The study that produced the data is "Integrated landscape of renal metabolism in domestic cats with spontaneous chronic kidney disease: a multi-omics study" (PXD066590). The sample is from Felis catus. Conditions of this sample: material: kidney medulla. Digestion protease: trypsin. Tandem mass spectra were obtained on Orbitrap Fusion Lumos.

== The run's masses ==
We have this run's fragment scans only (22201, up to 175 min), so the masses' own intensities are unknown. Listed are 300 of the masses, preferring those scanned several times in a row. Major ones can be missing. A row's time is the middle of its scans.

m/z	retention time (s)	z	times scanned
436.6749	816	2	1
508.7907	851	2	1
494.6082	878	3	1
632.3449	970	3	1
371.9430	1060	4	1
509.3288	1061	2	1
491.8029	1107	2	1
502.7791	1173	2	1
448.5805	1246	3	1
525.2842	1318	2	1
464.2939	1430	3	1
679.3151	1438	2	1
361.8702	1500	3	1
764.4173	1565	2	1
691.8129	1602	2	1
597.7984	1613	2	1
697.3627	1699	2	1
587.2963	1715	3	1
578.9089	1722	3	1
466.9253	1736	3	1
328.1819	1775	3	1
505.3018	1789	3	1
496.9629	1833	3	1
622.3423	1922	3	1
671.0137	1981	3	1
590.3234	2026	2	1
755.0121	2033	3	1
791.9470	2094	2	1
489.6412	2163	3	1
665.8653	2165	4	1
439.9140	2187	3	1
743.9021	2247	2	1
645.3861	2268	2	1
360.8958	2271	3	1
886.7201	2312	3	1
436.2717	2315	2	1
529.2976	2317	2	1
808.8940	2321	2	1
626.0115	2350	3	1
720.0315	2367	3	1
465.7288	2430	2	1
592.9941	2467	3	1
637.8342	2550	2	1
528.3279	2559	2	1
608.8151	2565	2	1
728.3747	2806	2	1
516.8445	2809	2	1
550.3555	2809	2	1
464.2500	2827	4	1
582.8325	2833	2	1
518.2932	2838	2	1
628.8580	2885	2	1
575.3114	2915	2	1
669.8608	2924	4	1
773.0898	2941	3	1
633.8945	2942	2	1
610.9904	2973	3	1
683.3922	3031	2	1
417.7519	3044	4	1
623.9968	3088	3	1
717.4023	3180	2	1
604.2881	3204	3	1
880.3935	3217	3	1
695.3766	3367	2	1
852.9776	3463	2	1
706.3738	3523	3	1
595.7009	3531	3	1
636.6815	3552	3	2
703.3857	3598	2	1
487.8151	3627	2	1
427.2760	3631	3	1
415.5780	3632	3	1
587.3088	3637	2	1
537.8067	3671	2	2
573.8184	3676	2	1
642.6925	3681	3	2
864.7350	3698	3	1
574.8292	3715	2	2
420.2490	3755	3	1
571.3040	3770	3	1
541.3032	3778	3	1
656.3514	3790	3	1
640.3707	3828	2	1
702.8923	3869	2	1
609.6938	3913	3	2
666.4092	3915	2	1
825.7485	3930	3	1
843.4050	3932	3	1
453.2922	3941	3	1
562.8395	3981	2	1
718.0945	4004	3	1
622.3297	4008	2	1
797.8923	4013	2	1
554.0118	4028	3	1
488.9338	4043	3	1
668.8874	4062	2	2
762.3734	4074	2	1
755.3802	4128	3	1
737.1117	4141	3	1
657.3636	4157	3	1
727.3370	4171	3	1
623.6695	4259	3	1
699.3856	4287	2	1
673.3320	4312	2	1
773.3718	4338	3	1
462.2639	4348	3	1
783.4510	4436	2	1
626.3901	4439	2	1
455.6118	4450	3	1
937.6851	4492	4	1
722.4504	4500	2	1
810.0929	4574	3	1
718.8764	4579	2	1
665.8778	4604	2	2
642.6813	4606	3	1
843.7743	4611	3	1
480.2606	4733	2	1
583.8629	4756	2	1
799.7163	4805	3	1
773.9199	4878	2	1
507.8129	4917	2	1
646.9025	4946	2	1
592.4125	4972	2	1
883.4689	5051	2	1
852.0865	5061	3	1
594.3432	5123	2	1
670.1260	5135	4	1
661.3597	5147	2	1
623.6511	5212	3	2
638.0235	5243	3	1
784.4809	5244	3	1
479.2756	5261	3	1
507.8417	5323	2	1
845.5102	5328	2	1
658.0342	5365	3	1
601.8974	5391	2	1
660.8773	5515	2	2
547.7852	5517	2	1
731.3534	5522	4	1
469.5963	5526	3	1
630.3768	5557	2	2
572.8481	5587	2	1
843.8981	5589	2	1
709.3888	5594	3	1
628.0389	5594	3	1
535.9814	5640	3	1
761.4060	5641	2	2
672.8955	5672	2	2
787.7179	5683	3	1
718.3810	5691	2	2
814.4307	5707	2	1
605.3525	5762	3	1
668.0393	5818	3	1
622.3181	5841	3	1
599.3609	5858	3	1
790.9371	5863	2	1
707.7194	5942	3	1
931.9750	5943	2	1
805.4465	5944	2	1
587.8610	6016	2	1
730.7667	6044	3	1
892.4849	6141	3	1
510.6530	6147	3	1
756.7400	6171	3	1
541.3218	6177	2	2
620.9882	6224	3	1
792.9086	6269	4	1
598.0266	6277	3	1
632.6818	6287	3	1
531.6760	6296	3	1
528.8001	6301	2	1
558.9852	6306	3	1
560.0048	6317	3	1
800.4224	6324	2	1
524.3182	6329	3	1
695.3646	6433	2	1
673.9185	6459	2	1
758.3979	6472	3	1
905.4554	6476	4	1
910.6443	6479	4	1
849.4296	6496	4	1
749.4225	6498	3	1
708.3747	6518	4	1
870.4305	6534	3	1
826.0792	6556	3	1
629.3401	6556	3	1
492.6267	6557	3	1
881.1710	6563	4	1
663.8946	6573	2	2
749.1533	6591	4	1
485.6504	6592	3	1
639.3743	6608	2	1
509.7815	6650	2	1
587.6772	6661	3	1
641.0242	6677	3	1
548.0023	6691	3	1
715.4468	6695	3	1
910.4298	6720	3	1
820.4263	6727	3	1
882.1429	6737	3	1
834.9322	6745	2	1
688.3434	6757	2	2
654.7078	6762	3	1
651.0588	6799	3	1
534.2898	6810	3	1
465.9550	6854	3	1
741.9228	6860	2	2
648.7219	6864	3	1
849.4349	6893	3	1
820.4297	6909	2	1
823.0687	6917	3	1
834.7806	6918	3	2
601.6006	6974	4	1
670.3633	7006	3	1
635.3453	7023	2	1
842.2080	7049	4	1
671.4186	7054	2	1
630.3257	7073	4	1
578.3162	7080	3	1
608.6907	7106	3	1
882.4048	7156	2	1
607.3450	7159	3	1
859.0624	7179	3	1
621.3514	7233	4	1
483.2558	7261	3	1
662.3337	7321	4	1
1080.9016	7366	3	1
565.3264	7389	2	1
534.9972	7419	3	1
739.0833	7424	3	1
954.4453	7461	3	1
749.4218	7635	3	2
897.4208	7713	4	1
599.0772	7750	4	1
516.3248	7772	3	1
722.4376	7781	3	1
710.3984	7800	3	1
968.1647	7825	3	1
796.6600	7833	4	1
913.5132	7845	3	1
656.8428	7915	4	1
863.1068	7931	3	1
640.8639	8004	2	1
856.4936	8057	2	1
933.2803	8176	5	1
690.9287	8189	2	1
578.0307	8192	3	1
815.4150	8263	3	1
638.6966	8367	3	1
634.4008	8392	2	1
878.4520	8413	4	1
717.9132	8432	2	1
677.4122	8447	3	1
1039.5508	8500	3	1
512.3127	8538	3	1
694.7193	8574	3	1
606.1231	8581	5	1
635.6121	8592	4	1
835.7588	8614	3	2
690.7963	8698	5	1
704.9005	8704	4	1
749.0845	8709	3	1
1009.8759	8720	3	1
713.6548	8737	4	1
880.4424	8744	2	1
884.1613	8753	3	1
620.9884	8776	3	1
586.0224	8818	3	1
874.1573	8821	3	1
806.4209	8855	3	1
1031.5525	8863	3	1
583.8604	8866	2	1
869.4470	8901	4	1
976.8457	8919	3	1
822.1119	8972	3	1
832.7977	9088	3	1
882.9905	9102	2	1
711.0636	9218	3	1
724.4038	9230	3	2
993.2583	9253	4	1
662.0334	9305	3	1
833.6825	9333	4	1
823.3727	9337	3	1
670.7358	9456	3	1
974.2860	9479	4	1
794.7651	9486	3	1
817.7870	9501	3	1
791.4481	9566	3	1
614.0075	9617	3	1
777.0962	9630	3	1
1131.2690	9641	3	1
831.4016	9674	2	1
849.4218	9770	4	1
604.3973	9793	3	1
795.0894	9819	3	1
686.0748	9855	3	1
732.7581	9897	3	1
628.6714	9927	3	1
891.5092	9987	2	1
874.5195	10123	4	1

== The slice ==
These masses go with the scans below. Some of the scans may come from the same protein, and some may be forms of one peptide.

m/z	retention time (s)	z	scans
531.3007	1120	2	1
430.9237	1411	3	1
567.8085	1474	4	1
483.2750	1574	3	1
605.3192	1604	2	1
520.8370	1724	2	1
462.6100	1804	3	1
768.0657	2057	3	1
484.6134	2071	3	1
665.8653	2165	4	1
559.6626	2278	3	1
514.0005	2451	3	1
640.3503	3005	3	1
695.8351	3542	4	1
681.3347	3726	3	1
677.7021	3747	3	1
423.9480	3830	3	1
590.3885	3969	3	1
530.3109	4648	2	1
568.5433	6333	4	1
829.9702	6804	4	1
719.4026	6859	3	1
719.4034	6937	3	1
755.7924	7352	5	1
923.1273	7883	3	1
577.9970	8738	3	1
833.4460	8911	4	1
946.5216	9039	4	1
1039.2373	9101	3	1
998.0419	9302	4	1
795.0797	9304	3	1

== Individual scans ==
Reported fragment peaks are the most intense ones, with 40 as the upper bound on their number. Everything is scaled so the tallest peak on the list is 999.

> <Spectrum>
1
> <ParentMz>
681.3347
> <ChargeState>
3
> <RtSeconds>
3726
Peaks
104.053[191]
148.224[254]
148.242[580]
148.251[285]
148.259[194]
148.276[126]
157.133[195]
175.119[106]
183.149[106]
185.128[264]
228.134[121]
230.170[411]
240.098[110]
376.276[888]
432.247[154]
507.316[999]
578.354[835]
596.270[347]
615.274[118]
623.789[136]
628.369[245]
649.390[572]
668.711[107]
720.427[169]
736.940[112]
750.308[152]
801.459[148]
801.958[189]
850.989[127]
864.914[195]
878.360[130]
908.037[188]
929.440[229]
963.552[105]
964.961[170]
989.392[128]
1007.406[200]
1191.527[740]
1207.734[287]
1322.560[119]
Match: LAEQAERYDDMAAAMK(tmt)
Confidence: 99%
Protein: 14-3-3 domain-containing protein (YWHAB, A0ABI7YDN1)
Peak annotations:
y1 +K(tmt)	376.276
y2 +M	507.316
y3 +A	578.354
y4 +A	649.390
y5 +A	720.427
y13²⁺	864.914
y14²⁺ +E	929.440
y15²⁺ +A	964.961
b2 +LA	185.128
b10	1191.527
b10²⁺	596.270
b11 +M	1322.560
a2	157.133
imm M	104.053
whole tag	230.170

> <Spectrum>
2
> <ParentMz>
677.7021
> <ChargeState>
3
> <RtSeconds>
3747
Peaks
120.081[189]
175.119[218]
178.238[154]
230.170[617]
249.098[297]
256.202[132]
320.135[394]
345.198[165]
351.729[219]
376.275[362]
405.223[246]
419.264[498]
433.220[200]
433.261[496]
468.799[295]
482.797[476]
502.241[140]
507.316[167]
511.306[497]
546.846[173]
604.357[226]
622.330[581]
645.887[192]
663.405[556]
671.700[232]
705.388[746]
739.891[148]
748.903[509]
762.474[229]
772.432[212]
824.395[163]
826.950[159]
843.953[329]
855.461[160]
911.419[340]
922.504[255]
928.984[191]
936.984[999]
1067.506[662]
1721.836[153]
Match: (tmt)-DK(tmt)YVGVSSDSVGGFR
Confidence: 99%
Protein: ENTH domain-containing protein (CLINT1, A0ABI7WVI9)
Peak annotations:
y1 +R	175.119
y6	622.330
y8 +SD	824.395
y9 +S	911.419
y11 +GV	1067.506
y14²⁺ +K(tmt)YV	843.953
b1 +(tmt)-D	345.198
b2²⁺ +K(tmt)	351.729
b3²⁺ +Y	433.261
b4²⁺ +V	482.797
b5²⁺ +G	511.306
b7²⁺ +VS	604.357
b9²⁺ +SD	705.388
b10²⁺ +S	748.903
b12²⁺ +VG	826.950
b13²⁺ +G	855.461
b14²⁺ +F	928.984
b10-H2O²⁺	739.891
prec-H2O³⁺	671.700
imm F	120.081
whole tag	230.170

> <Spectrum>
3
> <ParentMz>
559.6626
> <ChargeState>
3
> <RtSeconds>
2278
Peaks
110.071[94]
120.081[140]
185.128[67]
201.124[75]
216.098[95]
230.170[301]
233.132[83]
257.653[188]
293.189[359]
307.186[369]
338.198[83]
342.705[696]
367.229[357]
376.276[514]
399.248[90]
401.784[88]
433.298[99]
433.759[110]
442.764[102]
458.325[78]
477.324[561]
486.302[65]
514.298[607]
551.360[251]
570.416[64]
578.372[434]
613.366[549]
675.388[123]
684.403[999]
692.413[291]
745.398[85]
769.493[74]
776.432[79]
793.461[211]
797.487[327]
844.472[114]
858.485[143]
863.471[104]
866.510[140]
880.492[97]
Match: (tmt)-HFVALSTNTTK(tmt)
Confidence: 99%
Protein: Glucose-6-phosphate isomerase (GPI, A0ABI7XMM7)
Peak annotations:
y1 +K(tmt)	376.276
y2 +T	477.324
y3 +T	578.372
y4 +N	692.413
y5 +T	793.461
y6 +S	880.492
b1 +(tmt)-H	367.229
b2 +F	514.298
b2²⁺	257.653
b3 +V	613.366
b3²⁺	307.186
b4 +A	684.403
b4²⁺	342.705
b5 +L	797.487
b5²⁺	399.248
b6²⁺ +S	442.764
y4-NH3	675.388
y4-NH3²⁺	338.198
y5-NH3	776.432
y6-NH3	863.471
b6-H2O	866.510
b6-H2O²⁺	433.759
a2	486.302
a5	769.493
internal AL	185.128
internal LS	201.124
internal TN	216.098
imm H	110.071
imm F	120.081
whole tag	230.170

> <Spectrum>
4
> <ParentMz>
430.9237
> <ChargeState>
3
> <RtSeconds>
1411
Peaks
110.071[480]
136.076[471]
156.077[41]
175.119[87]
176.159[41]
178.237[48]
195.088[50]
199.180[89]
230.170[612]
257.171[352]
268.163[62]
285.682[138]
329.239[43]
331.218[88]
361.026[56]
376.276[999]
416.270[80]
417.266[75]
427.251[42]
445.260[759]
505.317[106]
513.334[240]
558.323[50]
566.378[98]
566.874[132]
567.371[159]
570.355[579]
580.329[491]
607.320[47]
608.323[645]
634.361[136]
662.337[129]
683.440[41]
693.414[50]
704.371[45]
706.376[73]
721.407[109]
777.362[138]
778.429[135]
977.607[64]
Match: (tmt)-TNYIGHK(tmt)
Confidence: 99%
Protein: Thrombospondin 1 (THBS1, A0ABI7YQD1)
Peak annotations:
y1 +K(tmt)	376.276
y2 +H	513.334
y2²⁺	257.171
y3 +G	570.355
y3²⁺	285.682
y4 +I	683.440
b1 +(tmt)-T	331.218
b2 +N	445.260
b3 +Y	608.323
b4 +I	721.407
b5 +G	778.429
b2-H2O	427.251
a2	417.266
a3	580.329
a4	693.414
internal GH	195.088
imm H	110.071
imm Y	136.076
whole tag	230.170

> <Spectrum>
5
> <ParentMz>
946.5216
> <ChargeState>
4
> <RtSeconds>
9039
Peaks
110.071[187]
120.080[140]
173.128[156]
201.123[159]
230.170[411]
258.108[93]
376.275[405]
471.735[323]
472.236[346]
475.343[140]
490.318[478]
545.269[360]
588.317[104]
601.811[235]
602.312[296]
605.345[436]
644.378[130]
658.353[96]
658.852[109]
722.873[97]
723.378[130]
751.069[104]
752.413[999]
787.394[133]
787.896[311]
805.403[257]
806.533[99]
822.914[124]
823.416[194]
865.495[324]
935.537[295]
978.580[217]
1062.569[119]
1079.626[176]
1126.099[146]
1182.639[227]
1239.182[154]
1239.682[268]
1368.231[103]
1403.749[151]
Match: SIVDYK(tmt)PNLDLLEQQHQLIQEALIFDNK(tmt)
Confidence: 90%
Protein: Actinin alpha 4 (ACTN4, A0ABI8AA22)
Peak annotations:
y1 +K(tmt)	376.275
y2 +N	490.318
y3 +D	605.345
y4 +F	752.413
y5 +I	865.495
y6 +L	978.580
b2 +SI	201.123
b6	935.537
b17²⁺	1126.099
b17³⁺	751.069
b18²⁺ +L	1182.639
b19²⁺ +I	1239.182
y3-NH3	588.317
a2	173.128
internal EQ	258.108
imm H	110.071
imm F	120.080
whole tag	230.170
b19²⁺ isotope	1239.682

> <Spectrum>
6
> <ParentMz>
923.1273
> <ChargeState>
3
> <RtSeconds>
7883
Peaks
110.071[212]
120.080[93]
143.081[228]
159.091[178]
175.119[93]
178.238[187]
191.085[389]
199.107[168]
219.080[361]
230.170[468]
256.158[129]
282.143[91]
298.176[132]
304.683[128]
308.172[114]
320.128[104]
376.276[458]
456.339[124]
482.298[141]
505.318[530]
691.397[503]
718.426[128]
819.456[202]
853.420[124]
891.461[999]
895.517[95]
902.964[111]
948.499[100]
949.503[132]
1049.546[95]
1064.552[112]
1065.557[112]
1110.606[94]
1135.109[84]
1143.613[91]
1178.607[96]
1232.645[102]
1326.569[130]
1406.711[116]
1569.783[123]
Match: (tmt)-SPPPPWDQAGSEGPAPAYVASGPFR
Confidence: 60%
Protein: Atypical kinase COQ8A, mitochondrial (COQ8A, A0ABI7WZK6), if the peptide is right
Peak annotations:
y1 +R	175.119
y10	1064.552
y12 +PA	1232.645
y9-H2O	949.503
imm F	120.080
imm W	159.091
whole tag	230.170
y10 isotope	1065.557

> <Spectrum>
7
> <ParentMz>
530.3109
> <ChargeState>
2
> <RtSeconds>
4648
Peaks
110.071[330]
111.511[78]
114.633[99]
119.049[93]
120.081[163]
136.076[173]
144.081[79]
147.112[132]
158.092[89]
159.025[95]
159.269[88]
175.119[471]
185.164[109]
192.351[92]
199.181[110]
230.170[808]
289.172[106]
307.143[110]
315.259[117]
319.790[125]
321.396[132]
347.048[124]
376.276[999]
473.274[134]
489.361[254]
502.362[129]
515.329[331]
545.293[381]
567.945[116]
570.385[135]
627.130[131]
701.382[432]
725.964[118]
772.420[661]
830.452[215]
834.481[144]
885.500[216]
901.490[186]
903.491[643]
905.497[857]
Match: (tmt)-WEVGALR
Confidence: 80%
Protein: Sushi domain containing 2 (SUSD2, A0ABI7ZJR8), if the peptide is right
Peak annotations:
y1 +R	175.119
y5	515.329
b2 +(tmt)-WE	545.293
b4 +VG	701.382
b5 +A	772.420
b6 +L	885.500
y1-NH3	158.092
whole tag	230.170

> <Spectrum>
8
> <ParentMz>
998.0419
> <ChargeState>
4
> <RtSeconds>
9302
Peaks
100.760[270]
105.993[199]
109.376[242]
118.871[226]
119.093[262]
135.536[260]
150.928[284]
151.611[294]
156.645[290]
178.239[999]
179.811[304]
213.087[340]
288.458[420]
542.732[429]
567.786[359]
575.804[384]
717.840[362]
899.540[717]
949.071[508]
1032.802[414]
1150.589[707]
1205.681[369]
Match: (tmt)-NLGELITTLNAAK(tmt)VPADTEVVC(cam)APPTAYIDFAR
Confidence: 60%
Protein: Triosephosphate isomerase (USP5, A0ABI7XRR2), if the peptide is right
Peak annotations:
y10	1150.589
y10²⁺	575.804
b13²⁺	899.540
b14²⁺ +V	949.071
b19²⁺	1205.681

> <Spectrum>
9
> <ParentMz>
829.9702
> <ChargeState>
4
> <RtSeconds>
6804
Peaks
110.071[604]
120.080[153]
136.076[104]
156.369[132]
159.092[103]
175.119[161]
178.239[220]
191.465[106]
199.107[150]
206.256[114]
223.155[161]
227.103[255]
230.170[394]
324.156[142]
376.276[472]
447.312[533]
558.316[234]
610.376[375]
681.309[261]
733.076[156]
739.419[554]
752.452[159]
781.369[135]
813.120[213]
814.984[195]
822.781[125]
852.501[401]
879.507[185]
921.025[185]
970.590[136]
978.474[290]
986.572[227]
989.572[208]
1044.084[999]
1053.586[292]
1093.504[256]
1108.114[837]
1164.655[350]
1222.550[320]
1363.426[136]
Match: EALEK(tmt)TEK(tmt)QLETIDQLHLEYAK(tmt)
Confidence: 99%
Protein: Actinin alpha 4 (ACTN4, A0ABI8AA22)
Peak annotations:
y1 +K(tmt)	376.276
y2 +A	447.312
y3 +Y	610.376
y4 +E	739.419
y5 +L	852.501
b10²⁺	814.984
b11²⁺ +E	879.507
b13²⁺ +TI	986.572
b14²⁺ +D	1044.084
b15²⁺ +Q	1108.114
b16²⁺ +L	1164.655
b12-H2O²⁺	921.025
imm H	110.071
imm Y	136.076
whole tag	230.170

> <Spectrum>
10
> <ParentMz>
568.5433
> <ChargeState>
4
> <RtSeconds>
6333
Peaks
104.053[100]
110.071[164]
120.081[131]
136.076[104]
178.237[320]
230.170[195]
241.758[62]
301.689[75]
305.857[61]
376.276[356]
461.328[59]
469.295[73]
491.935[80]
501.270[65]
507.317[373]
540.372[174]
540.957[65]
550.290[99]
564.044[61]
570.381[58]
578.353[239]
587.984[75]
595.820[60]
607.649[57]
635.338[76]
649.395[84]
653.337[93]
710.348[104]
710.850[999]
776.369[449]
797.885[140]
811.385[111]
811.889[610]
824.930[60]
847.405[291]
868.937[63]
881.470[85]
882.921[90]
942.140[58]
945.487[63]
Relative to scan 1, the neutral mass is about 229.16 Da heavier. Shared peaks include that scan's y1, y2, y3 and y4. Moved by the same mass, divided by the ion's charge: that scan's b10²⁺ to 710.850.
Match: (tmt)-LAEQAERYDDMAAAMK(tmt)
Confidence: 99%
Protein: 14-3-3 domain-containing protein (YWHAB, A0ABI7YDN1)
Peak annotations:
y1 +K(tmt)	376.276
y2 +M	507.317
y3 +A	578.353
y4 +A	649.395
b8²⁺	595.820
b9²⁺ +D	653.337
b10²⁺ +D	710.850
b11²⁺ +M	776.369
b12²⁺ +A	811.889
b13²⁺ +A	847.405
b14²⁺ +A	882.921
prec-H2O⁴⁺	564.044
imm M	104.053
imm Y	136.076
whole tag	230.170

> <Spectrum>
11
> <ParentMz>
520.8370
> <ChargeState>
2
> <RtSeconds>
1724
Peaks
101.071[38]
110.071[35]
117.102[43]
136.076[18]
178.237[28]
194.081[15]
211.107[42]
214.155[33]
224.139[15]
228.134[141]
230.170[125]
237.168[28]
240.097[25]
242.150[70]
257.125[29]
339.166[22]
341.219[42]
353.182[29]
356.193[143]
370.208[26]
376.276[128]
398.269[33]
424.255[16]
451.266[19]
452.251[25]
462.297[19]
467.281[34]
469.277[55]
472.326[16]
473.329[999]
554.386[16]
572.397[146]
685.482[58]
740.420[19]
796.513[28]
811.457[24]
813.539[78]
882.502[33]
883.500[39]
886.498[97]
Match: VQQLVPK(tmt)
Confidence: 99%
Protein: Actinin alpha 4 (ACTN4, A0ABI8AA22)
Peak annotations:
y1 +K(tmt)	376.276
y2 +P	473.329
y3 +V	572.397
y4 +L	685.482
y5 +Q	813.539
b2 +VQ	228.134
b3 +Q	356.193
b4 +L	469.277
y3-H2O	554.386
y5-NH3	796.513
b2-NH3	211.107
b3-NH3	339.166
b4-H2O	451.266
b4-NH3	452.251
internal QL-CO	214.155
internal QL	242.150
internal QQ	257.125
internal QLV	341.219
internal QQL	370.208
imm Q	101.071
whole tag	230.170

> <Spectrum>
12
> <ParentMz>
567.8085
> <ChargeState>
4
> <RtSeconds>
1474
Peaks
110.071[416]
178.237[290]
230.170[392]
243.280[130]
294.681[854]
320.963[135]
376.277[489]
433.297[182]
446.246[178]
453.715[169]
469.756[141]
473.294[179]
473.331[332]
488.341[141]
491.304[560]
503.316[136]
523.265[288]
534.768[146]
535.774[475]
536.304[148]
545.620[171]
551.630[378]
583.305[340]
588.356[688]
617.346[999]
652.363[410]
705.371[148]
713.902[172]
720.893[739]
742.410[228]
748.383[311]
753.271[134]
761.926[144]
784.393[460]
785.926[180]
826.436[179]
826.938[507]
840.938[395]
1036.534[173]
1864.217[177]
Match: SGK(tmt)DPNHYRPEGLPDK(tmt)
Confidence: 90%
Protein: Serum amyloid A protein (SAA, Q1T772)
Peak annotations:
y1 +K(tmt)	376.277
y2 +D	491.304
y3 +P	588.356
y3²⁺	294.681
y9²⁺	652.363
y10²⁺ +H	720.893
y12²⁺ +PN	826.436
b4	617.346
b12²⁺	784.393
b12³⁺	523.265
b13²⁺ +L	840.938
y2-H2O	473.294
imm H	110.071
whole tag	230.170

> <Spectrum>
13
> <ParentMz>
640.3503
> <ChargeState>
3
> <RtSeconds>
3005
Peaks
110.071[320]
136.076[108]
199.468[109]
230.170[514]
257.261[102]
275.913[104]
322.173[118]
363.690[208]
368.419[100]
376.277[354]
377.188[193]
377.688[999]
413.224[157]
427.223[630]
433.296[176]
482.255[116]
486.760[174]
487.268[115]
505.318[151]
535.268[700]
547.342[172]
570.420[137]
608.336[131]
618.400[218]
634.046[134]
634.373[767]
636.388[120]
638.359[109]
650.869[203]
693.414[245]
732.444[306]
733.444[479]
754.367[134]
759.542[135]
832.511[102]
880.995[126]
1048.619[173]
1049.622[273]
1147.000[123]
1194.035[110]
Match: (tmt)-DHSGQVFSVVSNGK(tmt)
Confidence: 99%
Protein: Thrombospondin 1 (THBS1, A0ABI7YQD1)
Peak annotations:
y1 +K(tmt)	376.277
y2 +G	433.296
y3 +N	547.342
y4 +S	634.373
y5 +V	733.444
y6 +V	832.511
b2 +(tmt)-DH	482.255
b5 +SGQ	754.367
b5²⁺	377.688
b6²⁺ +V	427.223
b8-H2O²⁺	535.268
imm H	110.071
whole tag	230.170

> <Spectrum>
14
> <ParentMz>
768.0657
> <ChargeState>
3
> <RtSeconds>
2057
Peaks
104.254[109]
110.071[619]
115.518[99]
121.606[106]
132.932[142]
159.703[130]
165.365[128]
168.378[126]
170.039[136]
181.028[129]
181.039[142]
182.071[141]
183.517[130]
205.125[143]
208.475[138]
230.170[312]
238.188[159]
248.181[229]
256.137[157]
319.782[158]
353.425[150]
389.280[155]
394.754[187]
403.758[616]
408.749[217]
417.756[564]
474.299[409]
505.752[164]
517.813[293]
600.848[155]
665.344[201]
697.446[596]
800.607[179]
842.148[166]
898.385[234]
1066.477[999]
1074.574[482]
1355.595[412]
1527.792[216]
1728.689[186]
Match: (tmt)-LLGPSHISTTPASSSNSSSSR
Confidence: 90%
Protein: Calponin-homology (CH) domain-containing protein (SMTN, A0ABI7ZSC8)
Peak annotations:
y9	898.385
y11 +PA	1066.477
y14 +STT	1355.595
b5	697.446
b6²⁺ +H	417.756
b7²⁺ +I	474.299
b8²⁺ +S	517.813
b6-H2O²⁺	408.749
imm H	110.071
whole tag	230.170

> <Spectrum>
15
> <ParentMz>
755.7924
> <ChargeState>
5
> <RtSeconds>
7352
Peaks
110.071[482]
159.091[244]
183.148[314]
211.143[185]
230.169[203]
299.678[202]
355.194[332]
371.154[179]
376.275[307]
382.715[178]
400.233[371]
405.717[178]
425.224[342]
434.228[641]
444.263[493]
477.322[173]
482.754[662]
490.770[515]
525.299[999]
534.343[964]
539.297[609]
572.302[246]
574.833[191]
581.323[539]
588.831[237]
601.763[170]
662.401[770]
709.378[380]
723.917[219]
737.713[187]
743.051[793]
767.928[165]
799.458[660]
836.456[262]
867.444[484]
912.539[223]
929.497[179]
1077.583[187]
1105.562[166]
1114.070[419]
Match: (tmt)-VDHQTGPIVWGEPGTN(deam)GQHAFYQLIHQGTK(tmt)
Confidence: 85%
Lower-ranked matches: (tmt)-VDHQTGPIVWGEPGTNGQ(deam)HAFYQLIHQGTK(tmt), 15%
Protein: Glucose-6-phosphate isomerase (GPI, A0ABI7XMM7)
Peak annotations for the leading candidate:
y1 +K(tmt)	376.275
y2 +T	477.322
y3 +G	534.343
y4 +Q	662.401
y5 +H	799.458
y5²⁺	400.233
y6 +I	912.539
y11²⁺	767.928
y12²⁺ +H	836.456
y18²⁺	1114.070
y18³⁺	743.051
b2 +(tmt)-VD	444.263
b3 +H	581.323
b4 +Q	709.378
b4²⁺	355.194
b5²⁺ +T	405.717
b6 +G	867.444
b6²⁺	434.228
b7²⁺ +P	482.754
b8 +I	1077.583
b8²⁺	539.297
b9²⁺ +V	588.831
y18-NH3²⁺	1105.562
b6-H2O²⁺	425.224
internal PI-CO	183.148
internal PI	211.143
internal PGTN(deam)	371.154
imm H	110.071
imm W	159.091
whole tag	230.169

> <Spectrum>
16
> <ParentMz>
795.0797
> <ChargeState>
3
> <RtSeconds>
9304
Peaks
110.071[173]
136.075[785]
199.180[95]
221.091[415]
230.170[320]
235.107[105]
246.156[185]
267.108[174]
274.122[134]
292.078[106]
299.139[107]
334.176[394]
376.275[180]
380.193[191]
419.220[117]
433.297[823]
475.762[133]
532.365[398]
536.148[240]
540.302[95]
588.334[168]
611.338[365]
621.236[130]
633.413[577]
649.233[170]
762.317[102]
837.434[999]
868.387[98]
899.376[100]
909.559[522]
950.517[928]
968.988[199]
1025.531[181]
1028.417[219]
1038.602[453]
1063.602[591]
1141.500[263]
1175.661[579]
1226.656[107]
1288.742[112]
Match: YGIIC(cam)MEDLIHEIYTVGK(tmt)
Confidence: 99%
Protein: Large ribosomal subunit protein uL30 (RPL7, A0ABI7W764)
Peak annotations:
y1 +K(tmt)	376.275
y2 +G	433.297
y3 +V	532.365
y4 +T	633.413
y6 +IY	909.559
y7 +E	1038.602
y8 +H	1175.661
y8²⁺	588.334
y9 +I	1288.742
y14²⁺	968.988
y15²⁺ +I	1025.531
b2 +YG	221.091
b3 +I	334.176
internal HE	267.108
internal IC(cam)	274.122
internal C(cam)M	292.078
internal IHE	380.193
internal C(cam)MED	536.148
imm H	110.071
imm Y	136.075
whole tag	230.170

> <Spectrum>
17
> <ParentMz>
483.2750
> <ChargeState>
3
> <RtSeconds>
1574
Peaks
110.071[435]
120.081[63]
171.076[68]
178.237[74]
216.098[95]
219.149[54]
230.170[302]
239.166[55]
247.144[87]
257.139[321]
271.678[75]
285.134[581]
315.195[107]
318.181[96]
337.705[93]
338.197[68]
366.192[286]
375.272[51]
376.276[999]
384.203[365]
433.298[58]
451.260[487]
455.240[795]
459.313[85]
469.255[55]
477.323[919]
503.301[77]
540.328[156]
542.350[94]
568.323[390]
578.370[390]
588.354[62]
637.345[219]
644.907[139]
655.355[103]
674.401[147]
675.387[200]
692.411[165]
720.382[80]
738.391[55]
Compared with scan 3, this peptide measures about 229.16 Da lighter. The peaks in common include that scan's y1, y2, y3 and y4. Moved by the same mass: scan 3's b2 to 285.134, b3 to 384.203, b4 to 455.240, b5 to 568.323.
Match: HFVALSTNTTK(tmt)
Confidence: 99%
Protein: Glucose-6-phosphate isomerase (GPI, A0ABI7XMM7)
Peak annotations:
y1 +K(tmt)	376.276
y2 +T	477.323
y2²⁺	239.166
y3 +T	578.370
y4 +N	692.411
b2 +HF	285.134
b3 +V	384.203
b4 +A	455.240
b5 +L	568.323
b6 +S	655.355
y2-H2O	459.313
y4-H2O	674.401
y4-NH3	675.387
y4-H2O²⁺	337.705
y4-NH3²⁺	338.197
b3-H2O	366.192
b6-H2O	637.345
b7-H2O	738.391
a2	257.139
a5	540.328
internal TN	216.098
internal FV-CO	219.149
internal FV	247.144
internal FVA	318.181
imm H	110.071
imm F	120.081
whole tag	230.170

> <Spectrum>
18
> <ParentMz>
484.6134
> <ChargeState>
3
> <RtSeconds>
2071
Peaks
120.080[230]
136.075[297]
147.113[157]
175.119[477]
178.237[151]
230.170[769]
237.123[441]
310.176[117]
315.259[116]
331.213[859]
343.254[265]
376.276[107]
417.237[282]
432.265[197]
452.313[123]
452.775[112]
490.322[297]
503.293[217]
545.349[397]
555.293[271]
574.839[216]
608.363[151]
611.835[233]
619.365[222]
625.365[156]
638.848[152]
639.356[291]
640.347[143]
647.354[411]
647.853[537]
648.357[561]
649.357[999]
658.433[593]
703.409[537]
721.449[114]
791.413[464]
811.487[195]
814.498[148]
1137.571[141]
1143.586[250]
Match: (tmt)-LFEGDK(tmt)ER
Confidence: 98%
Protein: Glucose-6-phosphate isomerase (GPI, A0ABI7XMM7)
Peak annotations:
y1 +R	175.119
y3²⁺ +K(tmt)E	331.213
y5²⁺ +GD	417.237
y7²⁺ +FE	555.293
b1 +(tmt)-L	343.254
b2 +F	490.322
b3 +E	619.365
b5 +GD	791.413
b6²⁺ +K(tmt)	574.839
b7²⁺ +E	639.356
a1	315.259
imm F	120.080
whole tag	230.170

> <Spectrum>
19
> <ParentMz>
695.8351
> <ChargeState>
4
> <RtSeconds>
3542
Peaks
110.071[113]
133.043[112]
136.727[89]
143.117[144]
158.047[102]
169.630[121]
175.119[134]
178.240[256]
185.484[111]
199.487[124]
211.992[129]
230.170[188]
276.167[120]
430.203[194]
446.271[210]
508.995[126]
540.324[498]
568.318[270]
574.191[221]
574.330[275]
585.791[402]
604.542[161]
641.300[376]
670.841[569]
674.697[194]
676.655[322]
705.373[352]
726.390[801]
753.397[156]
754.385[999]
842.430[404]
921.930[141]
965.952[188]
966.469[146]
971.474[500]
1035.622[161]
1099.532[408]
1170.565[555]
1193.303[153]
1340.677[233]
Match: ADSRPGGLPSGGC(cam)DLGIAQEHMQAVTR
Confidence: 99%
Protein: Vacuolar proton pump subunit B (ATP6V1B1, A0ABI7XNK7)
Peak annotations:
y1 +R	175.119
y2 +T	276.167
y4 +AV	446.271
y5 +Q	574.330
y6 +M	705.373
y7 +H	842.430
y8 +E	971.474
y9 +Q	1099.532
y10 +A	1170.565
y10²⁺	585.791
y12 +GI	1340.677
y12²⁺	670.841
y17²⁺	921.930
b4	430.203
b7 +PGG	641.300
b8 +L	754.385
a8	726.390
internal PSGGC(cam)D	574.191
imm H	110.071
imm C(cam)	133.043

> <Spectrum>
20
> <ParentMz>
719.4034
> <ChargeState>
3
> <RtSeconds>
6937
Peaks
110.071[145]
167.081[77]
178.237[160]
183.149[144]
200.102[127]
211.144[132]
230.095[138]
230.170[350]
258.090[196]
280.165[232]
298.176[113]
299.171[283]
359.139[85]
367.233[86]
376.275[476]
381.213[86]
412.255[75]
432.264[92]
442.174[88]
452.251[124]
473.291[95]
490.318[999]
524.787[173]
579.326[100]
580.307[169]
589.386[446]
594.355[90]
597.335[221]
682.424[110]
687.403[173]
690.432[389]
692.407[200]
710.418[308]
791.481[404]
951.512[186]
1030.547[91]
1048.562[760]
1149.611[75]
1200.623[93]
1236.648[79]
Match: no reliable match

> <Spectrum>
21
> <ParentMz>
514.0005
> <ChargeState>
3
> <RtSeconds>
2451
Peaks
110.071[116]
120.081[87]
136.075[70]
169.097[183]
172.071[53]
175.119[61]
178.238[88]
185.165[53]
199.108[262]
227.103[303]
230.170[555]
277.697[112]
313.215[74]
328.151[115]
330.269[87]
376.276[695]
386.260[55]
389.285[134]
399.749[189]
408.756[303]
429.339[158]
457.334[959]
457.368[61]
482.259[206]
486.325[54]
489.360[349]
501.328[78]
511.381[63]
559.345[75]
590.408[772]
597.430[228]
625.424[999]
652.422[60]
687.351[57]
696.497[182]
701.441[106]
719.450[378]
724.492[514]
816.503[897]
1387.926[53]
Match: K(tmt)VPAVPETLK(tmt)
Confidence: 85%
Lower-ranked matches: (tmt)-KVPAVPETLK(tmt), 10%
Protein: Large ribosomal subunit protein uL30 (RPL7, A0ABI7W764)
Peak annotations for the leading candidate:
y1 +K(tmt)	376.276
y2 +L	489.360
y3 +T	590.408
y4 +E	719.450
y5 +P	816.503
y5²⁺	408.756
b2 +K(tmt)V	457.334
b3²⁺ +P	277.697
b4 +A	625.424
b4²⁺	313.215
b5 +V	724.492
y4-H2O	701.441
y5-H2O²⁺	399.749
a1	330.269
a2	429.339
a4	597.430
a5	696.497
internal PA	169.097
internal PE-CO	199.108
internal PE	227.103
internal PET	328.151
whole tag	230.170

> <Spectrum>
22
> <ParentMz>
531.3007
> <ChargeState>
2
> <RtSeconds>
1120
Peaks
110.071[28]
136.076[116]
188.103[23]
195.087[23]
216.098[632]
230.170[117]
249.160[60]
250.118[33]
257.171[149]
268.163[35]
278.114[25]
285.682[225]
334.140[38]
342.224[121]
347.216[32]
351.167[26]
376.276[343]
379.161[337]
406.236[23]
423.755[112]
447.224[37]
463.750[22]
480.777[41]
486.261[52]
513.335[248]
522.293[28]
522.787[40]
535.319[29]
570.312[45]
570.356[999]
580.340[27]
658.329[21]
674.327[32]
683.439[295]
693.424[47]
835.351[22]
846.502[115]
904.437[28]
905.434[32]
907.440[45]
Relative to scan 4, the neutral mass is about 229.16 Da lighter. Recurring here: that scan's y1, y2, y3 and y4. Shifted by that mass: that scan's b2 to 216.098, b3 to 379.161.
Match: TNYIGHK(tmt)
Confidence: 99%
Protein: Thrombospondin 1 (THBS1, A0ABI7YQD1)
Peak annotations:
y1 +K(tmt)	376.276
y2 +H	513.335
y3 +G	570.356
y4 +I	683.439
y4²⁺	342.224
y5 +Y	846.502
y5²⁺	423.755
y6²⁺ +N	480.777
b2 +TN	216.098
b3 +Y	379.161
a2	188.103
a3	351.167
prec-H2O²⁺	522.293
prec-NH3²⁺	522.787
internal GH	195.087
internal NY-CO	250.118
internal NY	278.114
imm H	110.071
imm Y	136.076
whole tag	230.170

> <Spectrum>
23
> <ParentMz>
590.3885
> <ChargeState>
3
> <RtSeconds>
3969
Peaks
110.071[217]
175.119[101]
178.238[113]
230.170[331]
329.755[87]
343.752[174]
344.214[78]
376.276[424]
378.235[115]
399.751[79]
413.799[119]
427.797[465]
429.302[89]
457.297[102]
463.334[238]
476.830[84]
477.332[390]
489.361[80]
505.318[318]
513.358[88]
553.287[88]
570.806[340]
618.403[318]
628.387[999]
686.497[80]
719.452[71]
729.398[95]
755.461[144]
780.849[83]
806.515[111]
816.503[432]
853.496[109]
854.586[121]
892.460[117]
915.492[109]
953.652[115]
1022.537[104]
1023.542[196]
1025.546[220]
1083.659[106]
Compared with scan 21, this peptide measures about 229.16 Da heavier. The peaks in common include scan 21's y1, y2, y4 and y5. Shifted by that mass, divided by the ion's charge: scan 21's b2 to 686.497, b4 to 854.586, b4²⁺ to 427.797, b5 to 953.652.
Match: (tmt)-K(tmt)VPAVPETLK(tmt)
Confidence: 98%
Protein: Large ribosomal subunit protein uL30 (RPL7, A0ABI7W764)
Peak annotations:
y1 +K(tmt)	376.276
y2 +L	489.361
y4 +ET	719.452
y5 +P	816.503
y8 +PAV	1083.659
b2 +(tmt)-K(tmt)V	686.497
b2²⁺	343.752
b4 +PA	854.586
b4²⁺	427.797
b5 +V	953.652
b5²⁺	477.332
y5-H2O²⁺	399.751
whole tag	230.170
Probable co-eluting peptide: (tmt)-GLLDPQC(cam)HLEK(tmt), charge 3, m/z 590.00; its peaks: y2 505.318, b3 513.358, y3 618.403, b4 628.387, y4 755.461, b6 853.496, y5 915.492

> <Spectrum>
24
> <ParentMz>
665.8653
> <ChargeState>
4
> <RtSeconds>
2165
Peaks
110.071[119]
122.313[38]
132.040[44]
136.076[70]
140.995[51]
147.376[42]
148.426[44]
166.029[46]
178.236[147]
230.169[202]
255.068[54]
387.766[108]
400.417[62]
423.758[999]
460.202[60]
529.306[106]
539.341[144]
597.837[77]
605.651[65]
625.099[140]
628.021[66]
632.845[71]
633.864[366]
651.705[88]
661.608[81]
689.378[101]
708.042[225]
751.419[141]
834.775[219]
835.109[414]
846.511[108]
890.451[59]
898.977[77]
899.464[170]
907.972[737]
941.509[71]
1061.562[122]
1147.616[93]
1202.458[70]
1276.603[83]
Match: (tmt)-SGK(tmt)DPNHYRPEGLPDK(tmt)Y
Confidence: 90%
Protein: Serum amyloid A protein (SAA, Q1T772)
Peak annotations:
y2 +K(tmt)Y	539.341
y4 +PD	751.419
y8	1147.616
y13²⁺	907.972
y13³⁺	605.651
b4	846.511
b4²⁺	423.758
b6²⁺ +PN	529.306
b7²⁺ +H	597.837
b12²⁺	898.977
b15²⁺ +LPD	1061.562
b15³⁺	708.042
y13-NH3²⁺	899.464
prec-NH3⁴⁺	661.608
imm H	110.071
imm Y	136.076
whole tag	230.169

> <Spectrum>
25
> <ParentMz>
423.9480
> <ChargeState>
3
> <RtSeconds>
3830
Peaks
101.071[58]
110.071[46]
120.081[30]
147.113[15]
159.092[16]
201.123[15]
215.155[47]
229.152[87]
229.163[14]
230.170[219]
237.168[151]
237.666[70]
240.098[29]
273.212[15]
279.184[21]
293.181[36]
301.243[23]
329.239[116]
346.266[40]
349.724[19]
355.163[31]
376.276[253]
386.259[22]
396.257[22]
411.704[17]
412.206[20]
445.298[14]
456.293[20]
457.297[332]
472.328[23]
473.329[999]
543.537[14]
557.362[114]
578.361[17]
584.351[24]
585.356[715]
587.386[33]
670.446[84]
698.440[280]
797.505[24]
Against scan 11, this peptide measures about 229.16 Da heavier. Shared peaks include that scan's y1 and y2. Moved by the same mass: scan 11's b2 to 457.297, b3 to 585.356, b4 to 698.440.
Match: (tmt)-VQQLVPK(tmt)
Confidence: 99%
Protein: Actinin alpha 4 (ACTN4, A0ABI8AA22)
Peak annotations:
y1 +K(tmt)	376.276
y2 +P	473.329
y2²⁺	237.168
y4³⁺ +LV	229.163
b1 +(tmt)-V	329.239
b2 +Q	457.297
b3 +Q	585.356
b4 +L	698.440
b5 +V	797.505
a1	301.243
a3	557.362
a4	670.446
imm Q	101.071
whole tag	230.170

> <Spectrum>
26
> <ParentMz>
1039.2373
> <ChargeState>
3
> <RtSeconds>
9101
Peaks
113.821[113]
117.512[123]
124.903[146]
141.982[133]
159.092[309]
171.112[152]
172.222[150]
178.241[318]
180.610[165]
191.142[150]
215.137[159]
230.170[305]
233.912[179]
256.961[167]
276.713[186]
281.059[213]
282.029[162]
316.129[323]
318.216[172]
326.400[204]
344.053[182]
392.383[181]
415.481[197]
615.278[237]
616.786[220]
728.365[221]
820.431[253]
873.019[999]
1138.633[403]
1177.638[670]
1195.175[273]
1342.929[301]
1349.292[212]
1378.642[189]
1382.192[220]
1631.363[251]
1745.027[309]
Match: IGEWELIQESSVPLK(tmt)PLFGPGYTGIR
Confidence: 60%
Protein: Triosephosphate isomerase (USP5, A0ABI7XRR2), if the peptide is right
Peak annotations:
y8	820.431
y11 +PLF	1177.638
y14 +PLK(tmt)	1745.027
y14²⁺	873.019
b2 +IG	171.112
b5 +EWE	615.278
b6 +L	728.365
imm W	159.092
whole tag	230.170

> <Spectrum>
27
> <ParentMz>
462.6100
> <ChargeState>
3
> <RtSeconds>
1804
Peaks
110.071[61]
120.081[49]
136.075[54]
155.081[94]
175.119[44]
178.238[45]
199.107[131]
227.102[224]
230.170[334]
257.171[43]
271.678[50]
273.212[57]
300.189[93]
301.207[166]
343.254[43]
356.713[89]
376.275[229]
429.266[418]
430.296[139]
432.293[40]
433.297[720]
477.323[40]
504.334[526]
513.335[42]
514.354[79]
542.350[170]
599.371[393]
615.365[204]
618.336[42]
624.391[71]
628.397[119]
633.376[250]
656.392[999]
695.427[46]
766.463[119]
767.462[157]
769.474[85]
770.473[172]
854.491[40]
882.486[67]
Match: (tmt)-AQLGGPEAGK(tmt)
Confidence: 99%
Protein: Heat shock protein beta-1 (HSPB1, M3WWP2)
Peak annotations:
y1 +K(tmt)	376.275
y2 +G	433.297
y3 +A	504.334
y4 +E	633.376
b1 +(tmt)-A	301.207
b2 +Q	429.266
b3 +L	542.350
b4 +G	599.371
b5 +G	656.392
b7 +PE	882.486
y4-H2O	615.365
y5-H2O²⁺	356.713
a1	273.212
a3	514.354
a5	628.397
a7	854.491
internal GP	155.081
internal PE-CO	199.107
internal PE	227.102
whole tag	230.170

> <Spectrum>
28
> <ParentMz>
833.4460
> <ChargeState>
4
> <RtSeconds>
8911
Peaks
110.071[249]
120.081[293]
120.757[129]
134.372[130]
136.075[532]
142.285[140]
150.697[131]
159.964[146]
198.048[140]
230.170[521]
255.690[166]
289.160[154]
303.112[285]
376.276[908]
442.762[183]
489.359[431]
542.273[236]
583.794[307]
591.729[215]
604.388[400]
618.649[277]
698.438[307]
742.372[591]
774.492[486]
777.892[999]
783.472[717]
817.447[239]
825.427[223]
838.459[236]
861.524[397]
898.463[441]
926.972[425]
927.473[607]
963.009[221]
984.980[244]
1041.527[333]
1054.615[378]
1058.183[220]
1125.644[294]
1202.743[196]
Match: (tmt)-SISHYHETLGEALQGVELEFSGLDIK(tmt)
Confidence: 90%
Protein: Transmembrane 9 superfamily member (TM9SF3, A0ABI7WYQ7)
Peak annotations:
y1 +K(tmt)	376.276
y2 +I	489.359
y3 +D	604.388
y5 +GL	774.492
y6 +S	861.524
b5	817.447
b7²⁺ +HE	542.273
b11²⁺	742.372
b12²⁺ +A	777.892
b14²⁺ +LQ	898.463
b15²⁺ +G	926.972
b8-H2O²⁺	583.794
b13-H2O²⁺	825.427
imm H	110.071
imm F	120.081
imm Y	136.075
whole tag	230.170
b15²⁺ isotope	927.473

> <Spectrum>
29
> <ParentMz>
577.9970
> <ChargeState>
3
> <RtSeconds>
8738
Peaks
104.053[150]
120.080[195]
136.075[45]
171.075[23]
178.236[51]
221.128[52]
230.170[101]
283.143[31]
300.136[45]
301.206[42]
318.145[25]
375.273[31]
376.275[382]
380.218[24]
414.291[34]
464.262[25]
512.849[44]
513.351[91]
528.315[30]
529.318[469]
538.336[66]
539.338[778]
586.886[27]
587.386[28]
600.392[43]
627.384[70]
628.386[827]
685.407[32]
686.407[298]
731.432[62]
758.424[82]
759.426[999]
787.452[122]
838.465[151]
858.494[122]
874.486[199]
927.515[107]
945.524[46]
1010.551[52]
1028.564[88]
Match: unknown

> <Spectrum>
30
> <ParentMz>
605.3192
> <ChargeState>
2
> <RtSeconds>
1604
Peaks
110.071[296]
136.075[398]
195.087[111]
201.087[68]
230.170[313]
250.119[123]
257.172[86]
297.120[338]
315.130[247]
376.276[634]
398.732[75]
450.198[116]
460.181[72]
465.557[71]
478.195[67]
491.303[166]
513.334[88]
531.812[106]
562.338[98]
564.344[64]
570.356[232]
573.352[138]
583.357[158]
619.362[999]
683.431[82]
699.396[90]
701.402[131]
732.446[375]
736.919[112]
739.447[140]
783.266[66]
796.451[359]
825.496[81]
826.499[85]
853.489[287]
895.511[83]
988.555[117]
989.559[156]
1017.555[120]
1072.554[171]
Match: EANYIGADK(tmt)
Confidence: 99%
Protein: Serum amyloid A protein (SAA, Q1T772)
Peak annotations:
y1 +K(tmt)	376.276
y2 +D	491.303
y3 +A	562.338
y4 +G	619.362
y5 +I	732.446
y6 +Y	895.511
b2 +EA	201.087
b3 +N	315.130
b4 +Y	478.195
b3-H2O	297.120
b4-H2O	460.181
a4	450.198
imm Y	136.075
whole tag	230.170

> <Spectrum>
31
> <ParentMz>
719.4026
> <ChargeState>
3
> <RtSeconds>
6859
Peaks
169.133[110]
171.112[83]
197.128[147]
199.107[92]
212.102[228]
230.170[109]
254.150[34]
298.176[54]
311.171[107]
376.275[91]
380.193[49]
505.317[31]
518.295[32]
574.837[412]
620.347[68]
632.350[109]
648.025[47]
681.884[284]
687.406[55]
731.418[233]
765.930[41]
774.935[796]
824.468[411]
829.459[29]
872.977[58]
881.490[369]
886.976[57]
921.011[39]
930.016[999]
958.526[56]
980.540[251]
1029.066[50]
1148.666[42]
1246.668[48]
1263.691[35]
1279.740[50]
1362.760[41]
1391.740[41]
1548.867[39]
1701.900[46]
Match: VPTPNVSVVDLTC(cam)RLEK(tmt)
Confidence: 99%
Protein: Glyceraldehyde-3-phosphate dehydrogenase (GAPDH, Q9N2D5)
Peak annotations:
y1 +K(tmt)	376.275
y2 +E	505.317
y6²⁺	518.295
y7 +L	1148.666
y7²⁺	574.837
y8 +D	1263.691
y8²⁺	632.350
y9 +V	1362.760
y9²⁺	681.884
y10²⁺ +V	731.418
y11 +S	1548.867
y11²⁺	774.935
y12²⁺ +V	824.468
y13²⁺ +N	881.490
y14²⁺ +P	930.016
y14³⁺	620.347
y15²⁺ +T	980.540
y16²⁺ +P	1029.066
b2 +VP	197.128
b3 +T	298.176
y8-NH3	1246.668
y11-H2O²⁺	765.930
y13-NH3²⁺	872.977
y14-H2O²⁺	921.011
a2	169.133
internal PT-CO	171.112
internal PT	199.107
internal PN	212.102
internal PNV	311.171
whole tag	230.170

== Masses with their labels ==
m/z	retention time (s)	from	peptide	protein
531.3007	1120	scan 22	TNYIGHK(tmt)	THBS1
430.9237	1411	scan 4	(tmt)-TNYIGHK(tmt)	THBS1
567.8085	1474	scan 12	SGK(tmt)DPNHYRPEGLPDK(tmt)	SAA
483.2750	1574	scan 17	HFVALSTNTTK(tmt)	GPI
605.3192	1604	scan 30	EANYIGADK(tmt)	SAA
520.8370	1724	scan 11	VQQLVPK(tmt)	ACTN4
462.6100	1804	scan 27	(tmt)-AQLGGPEAGK(tmt)	HSPB1
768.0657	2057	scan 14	(tmt)-LLGPSHISTTPASSSNSSSSR	SMTN
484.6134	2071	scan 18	(tmt)-LFEGDK(tmt)ER	GPI
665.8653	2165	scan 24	(tmt)-SGK(tmt)DPNHYRPEGLPDK(tmt)Y	SAA
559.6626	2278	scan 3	(tmt)-HFVALSTNTTK(tmt)	GPI
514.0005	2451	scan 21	K(tmt)VPAVPETLK(tmt) (site uncertain)	RPL7
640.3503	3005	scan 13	(tmt)-DHSGQVFSVVSNGK(tmt)	THBS1
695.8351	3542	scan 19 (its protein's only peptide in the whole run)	ADSRPGGLPSGGC(cam)DLGIAQEHMQAVTR	ATP6V1B1 (rests on one peptide)
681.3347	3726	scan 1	LAEQAERYDDMAAAMK(tmt)	YWHAB
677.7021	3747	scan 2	(tmt)-DK(tmt)YVGVSSDSVGGFR	CLINT1
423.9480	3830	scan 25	(tmt)-VQQLVPK(tmt)	ACTN4
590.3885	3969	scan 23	(tmt)-K(tmt)VPAVPETLK(tmt)	RPL7
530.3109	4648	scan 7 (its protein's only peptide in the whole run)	(tmt)-WEVGALR (uncertain)	SUSD2, if the peptide is right (rests on one peptide)
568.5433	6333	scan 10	(tmt)-LAEQAERYDDMAAAMK(tmt)	YWHAB
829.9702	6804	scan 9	EALEK(tmt)TEK(tmt)QLETIDQLHLEYAK(tmt)	ACTN4
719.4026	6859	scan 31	VPTPNVSVVDLTC(cam)RLEK(tmt)	GAPDH
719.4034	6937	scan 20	no label	-
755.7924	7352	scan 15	(tmt)-VDHQTGPIVWGEPGTN(deam)GQHAFYQLIHQGTK(tmt) (site uncertain)	GPI
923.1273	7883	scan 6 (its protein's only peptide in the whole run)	(tmt)-SPPPPWDQAGSEGPAPAYVASGPFR (uncertain)	COQ8A, if the peptide is right (rests on one peptide)
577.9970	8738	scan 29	no label	-
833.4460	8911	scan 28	(tmt)-SISHYHETLGEALQGVELEFSGLDIK(tmt)	TM9SF3
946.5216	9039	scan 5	SIVDYK(tmt)PNLDLLEQQHQLIQEALIFDNK(tmt)	ACTN4
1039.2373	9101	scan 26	IGEWELIQESSVPLK(tmt)PLFGPGYTGIR (uncertain)	USP5, if the peptide is right
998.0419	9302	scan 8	(tmt)-NLGELITTLNAAK(tmt)VPADTEVVC(cam)APPTAYIDFAR (uncertain)	USP5, if the peptide is right
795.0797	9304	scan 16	YGIIC(cam)MEDLIHEIYTVGK(tmt)	RPL7

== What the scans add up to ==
- Scans 3, 15, 17 and 18: 3 peptides of Glucose-6-phosphate isomerase (GPI, A0ABI7XMM7). These scans cover residues 109-116, 322-332 and 451-480 of its 638 residues.
- Scans 4, 13 and 22: 2 peptides of Thrombospondin 1 (THBS1, A0ABI7YQD1). These scans cover residues 111-124 and 256-262 of its 1170 residues.
- Scans 5, 9, 11 and 25: 3 peptides of Actinin alpha 4 (ACTN4, A0ABI8AA22). These scans cover residues 627-648, 739-745 and 809-836 of its 1078 residues.
- Scans 12, 24 and 30: 3 peptides of Serum amyloid A protein (SAA, Q1T772). These scans cover residues 43-51 and 113-129 of its 129 residues.
- Scans 16, 21 and 23: 2 peptides of Large ribosomal subunit protein uL30 (RPL7, A0ABI7W764). These scans cover residues 14-23 and 186-203 of its 252 residues.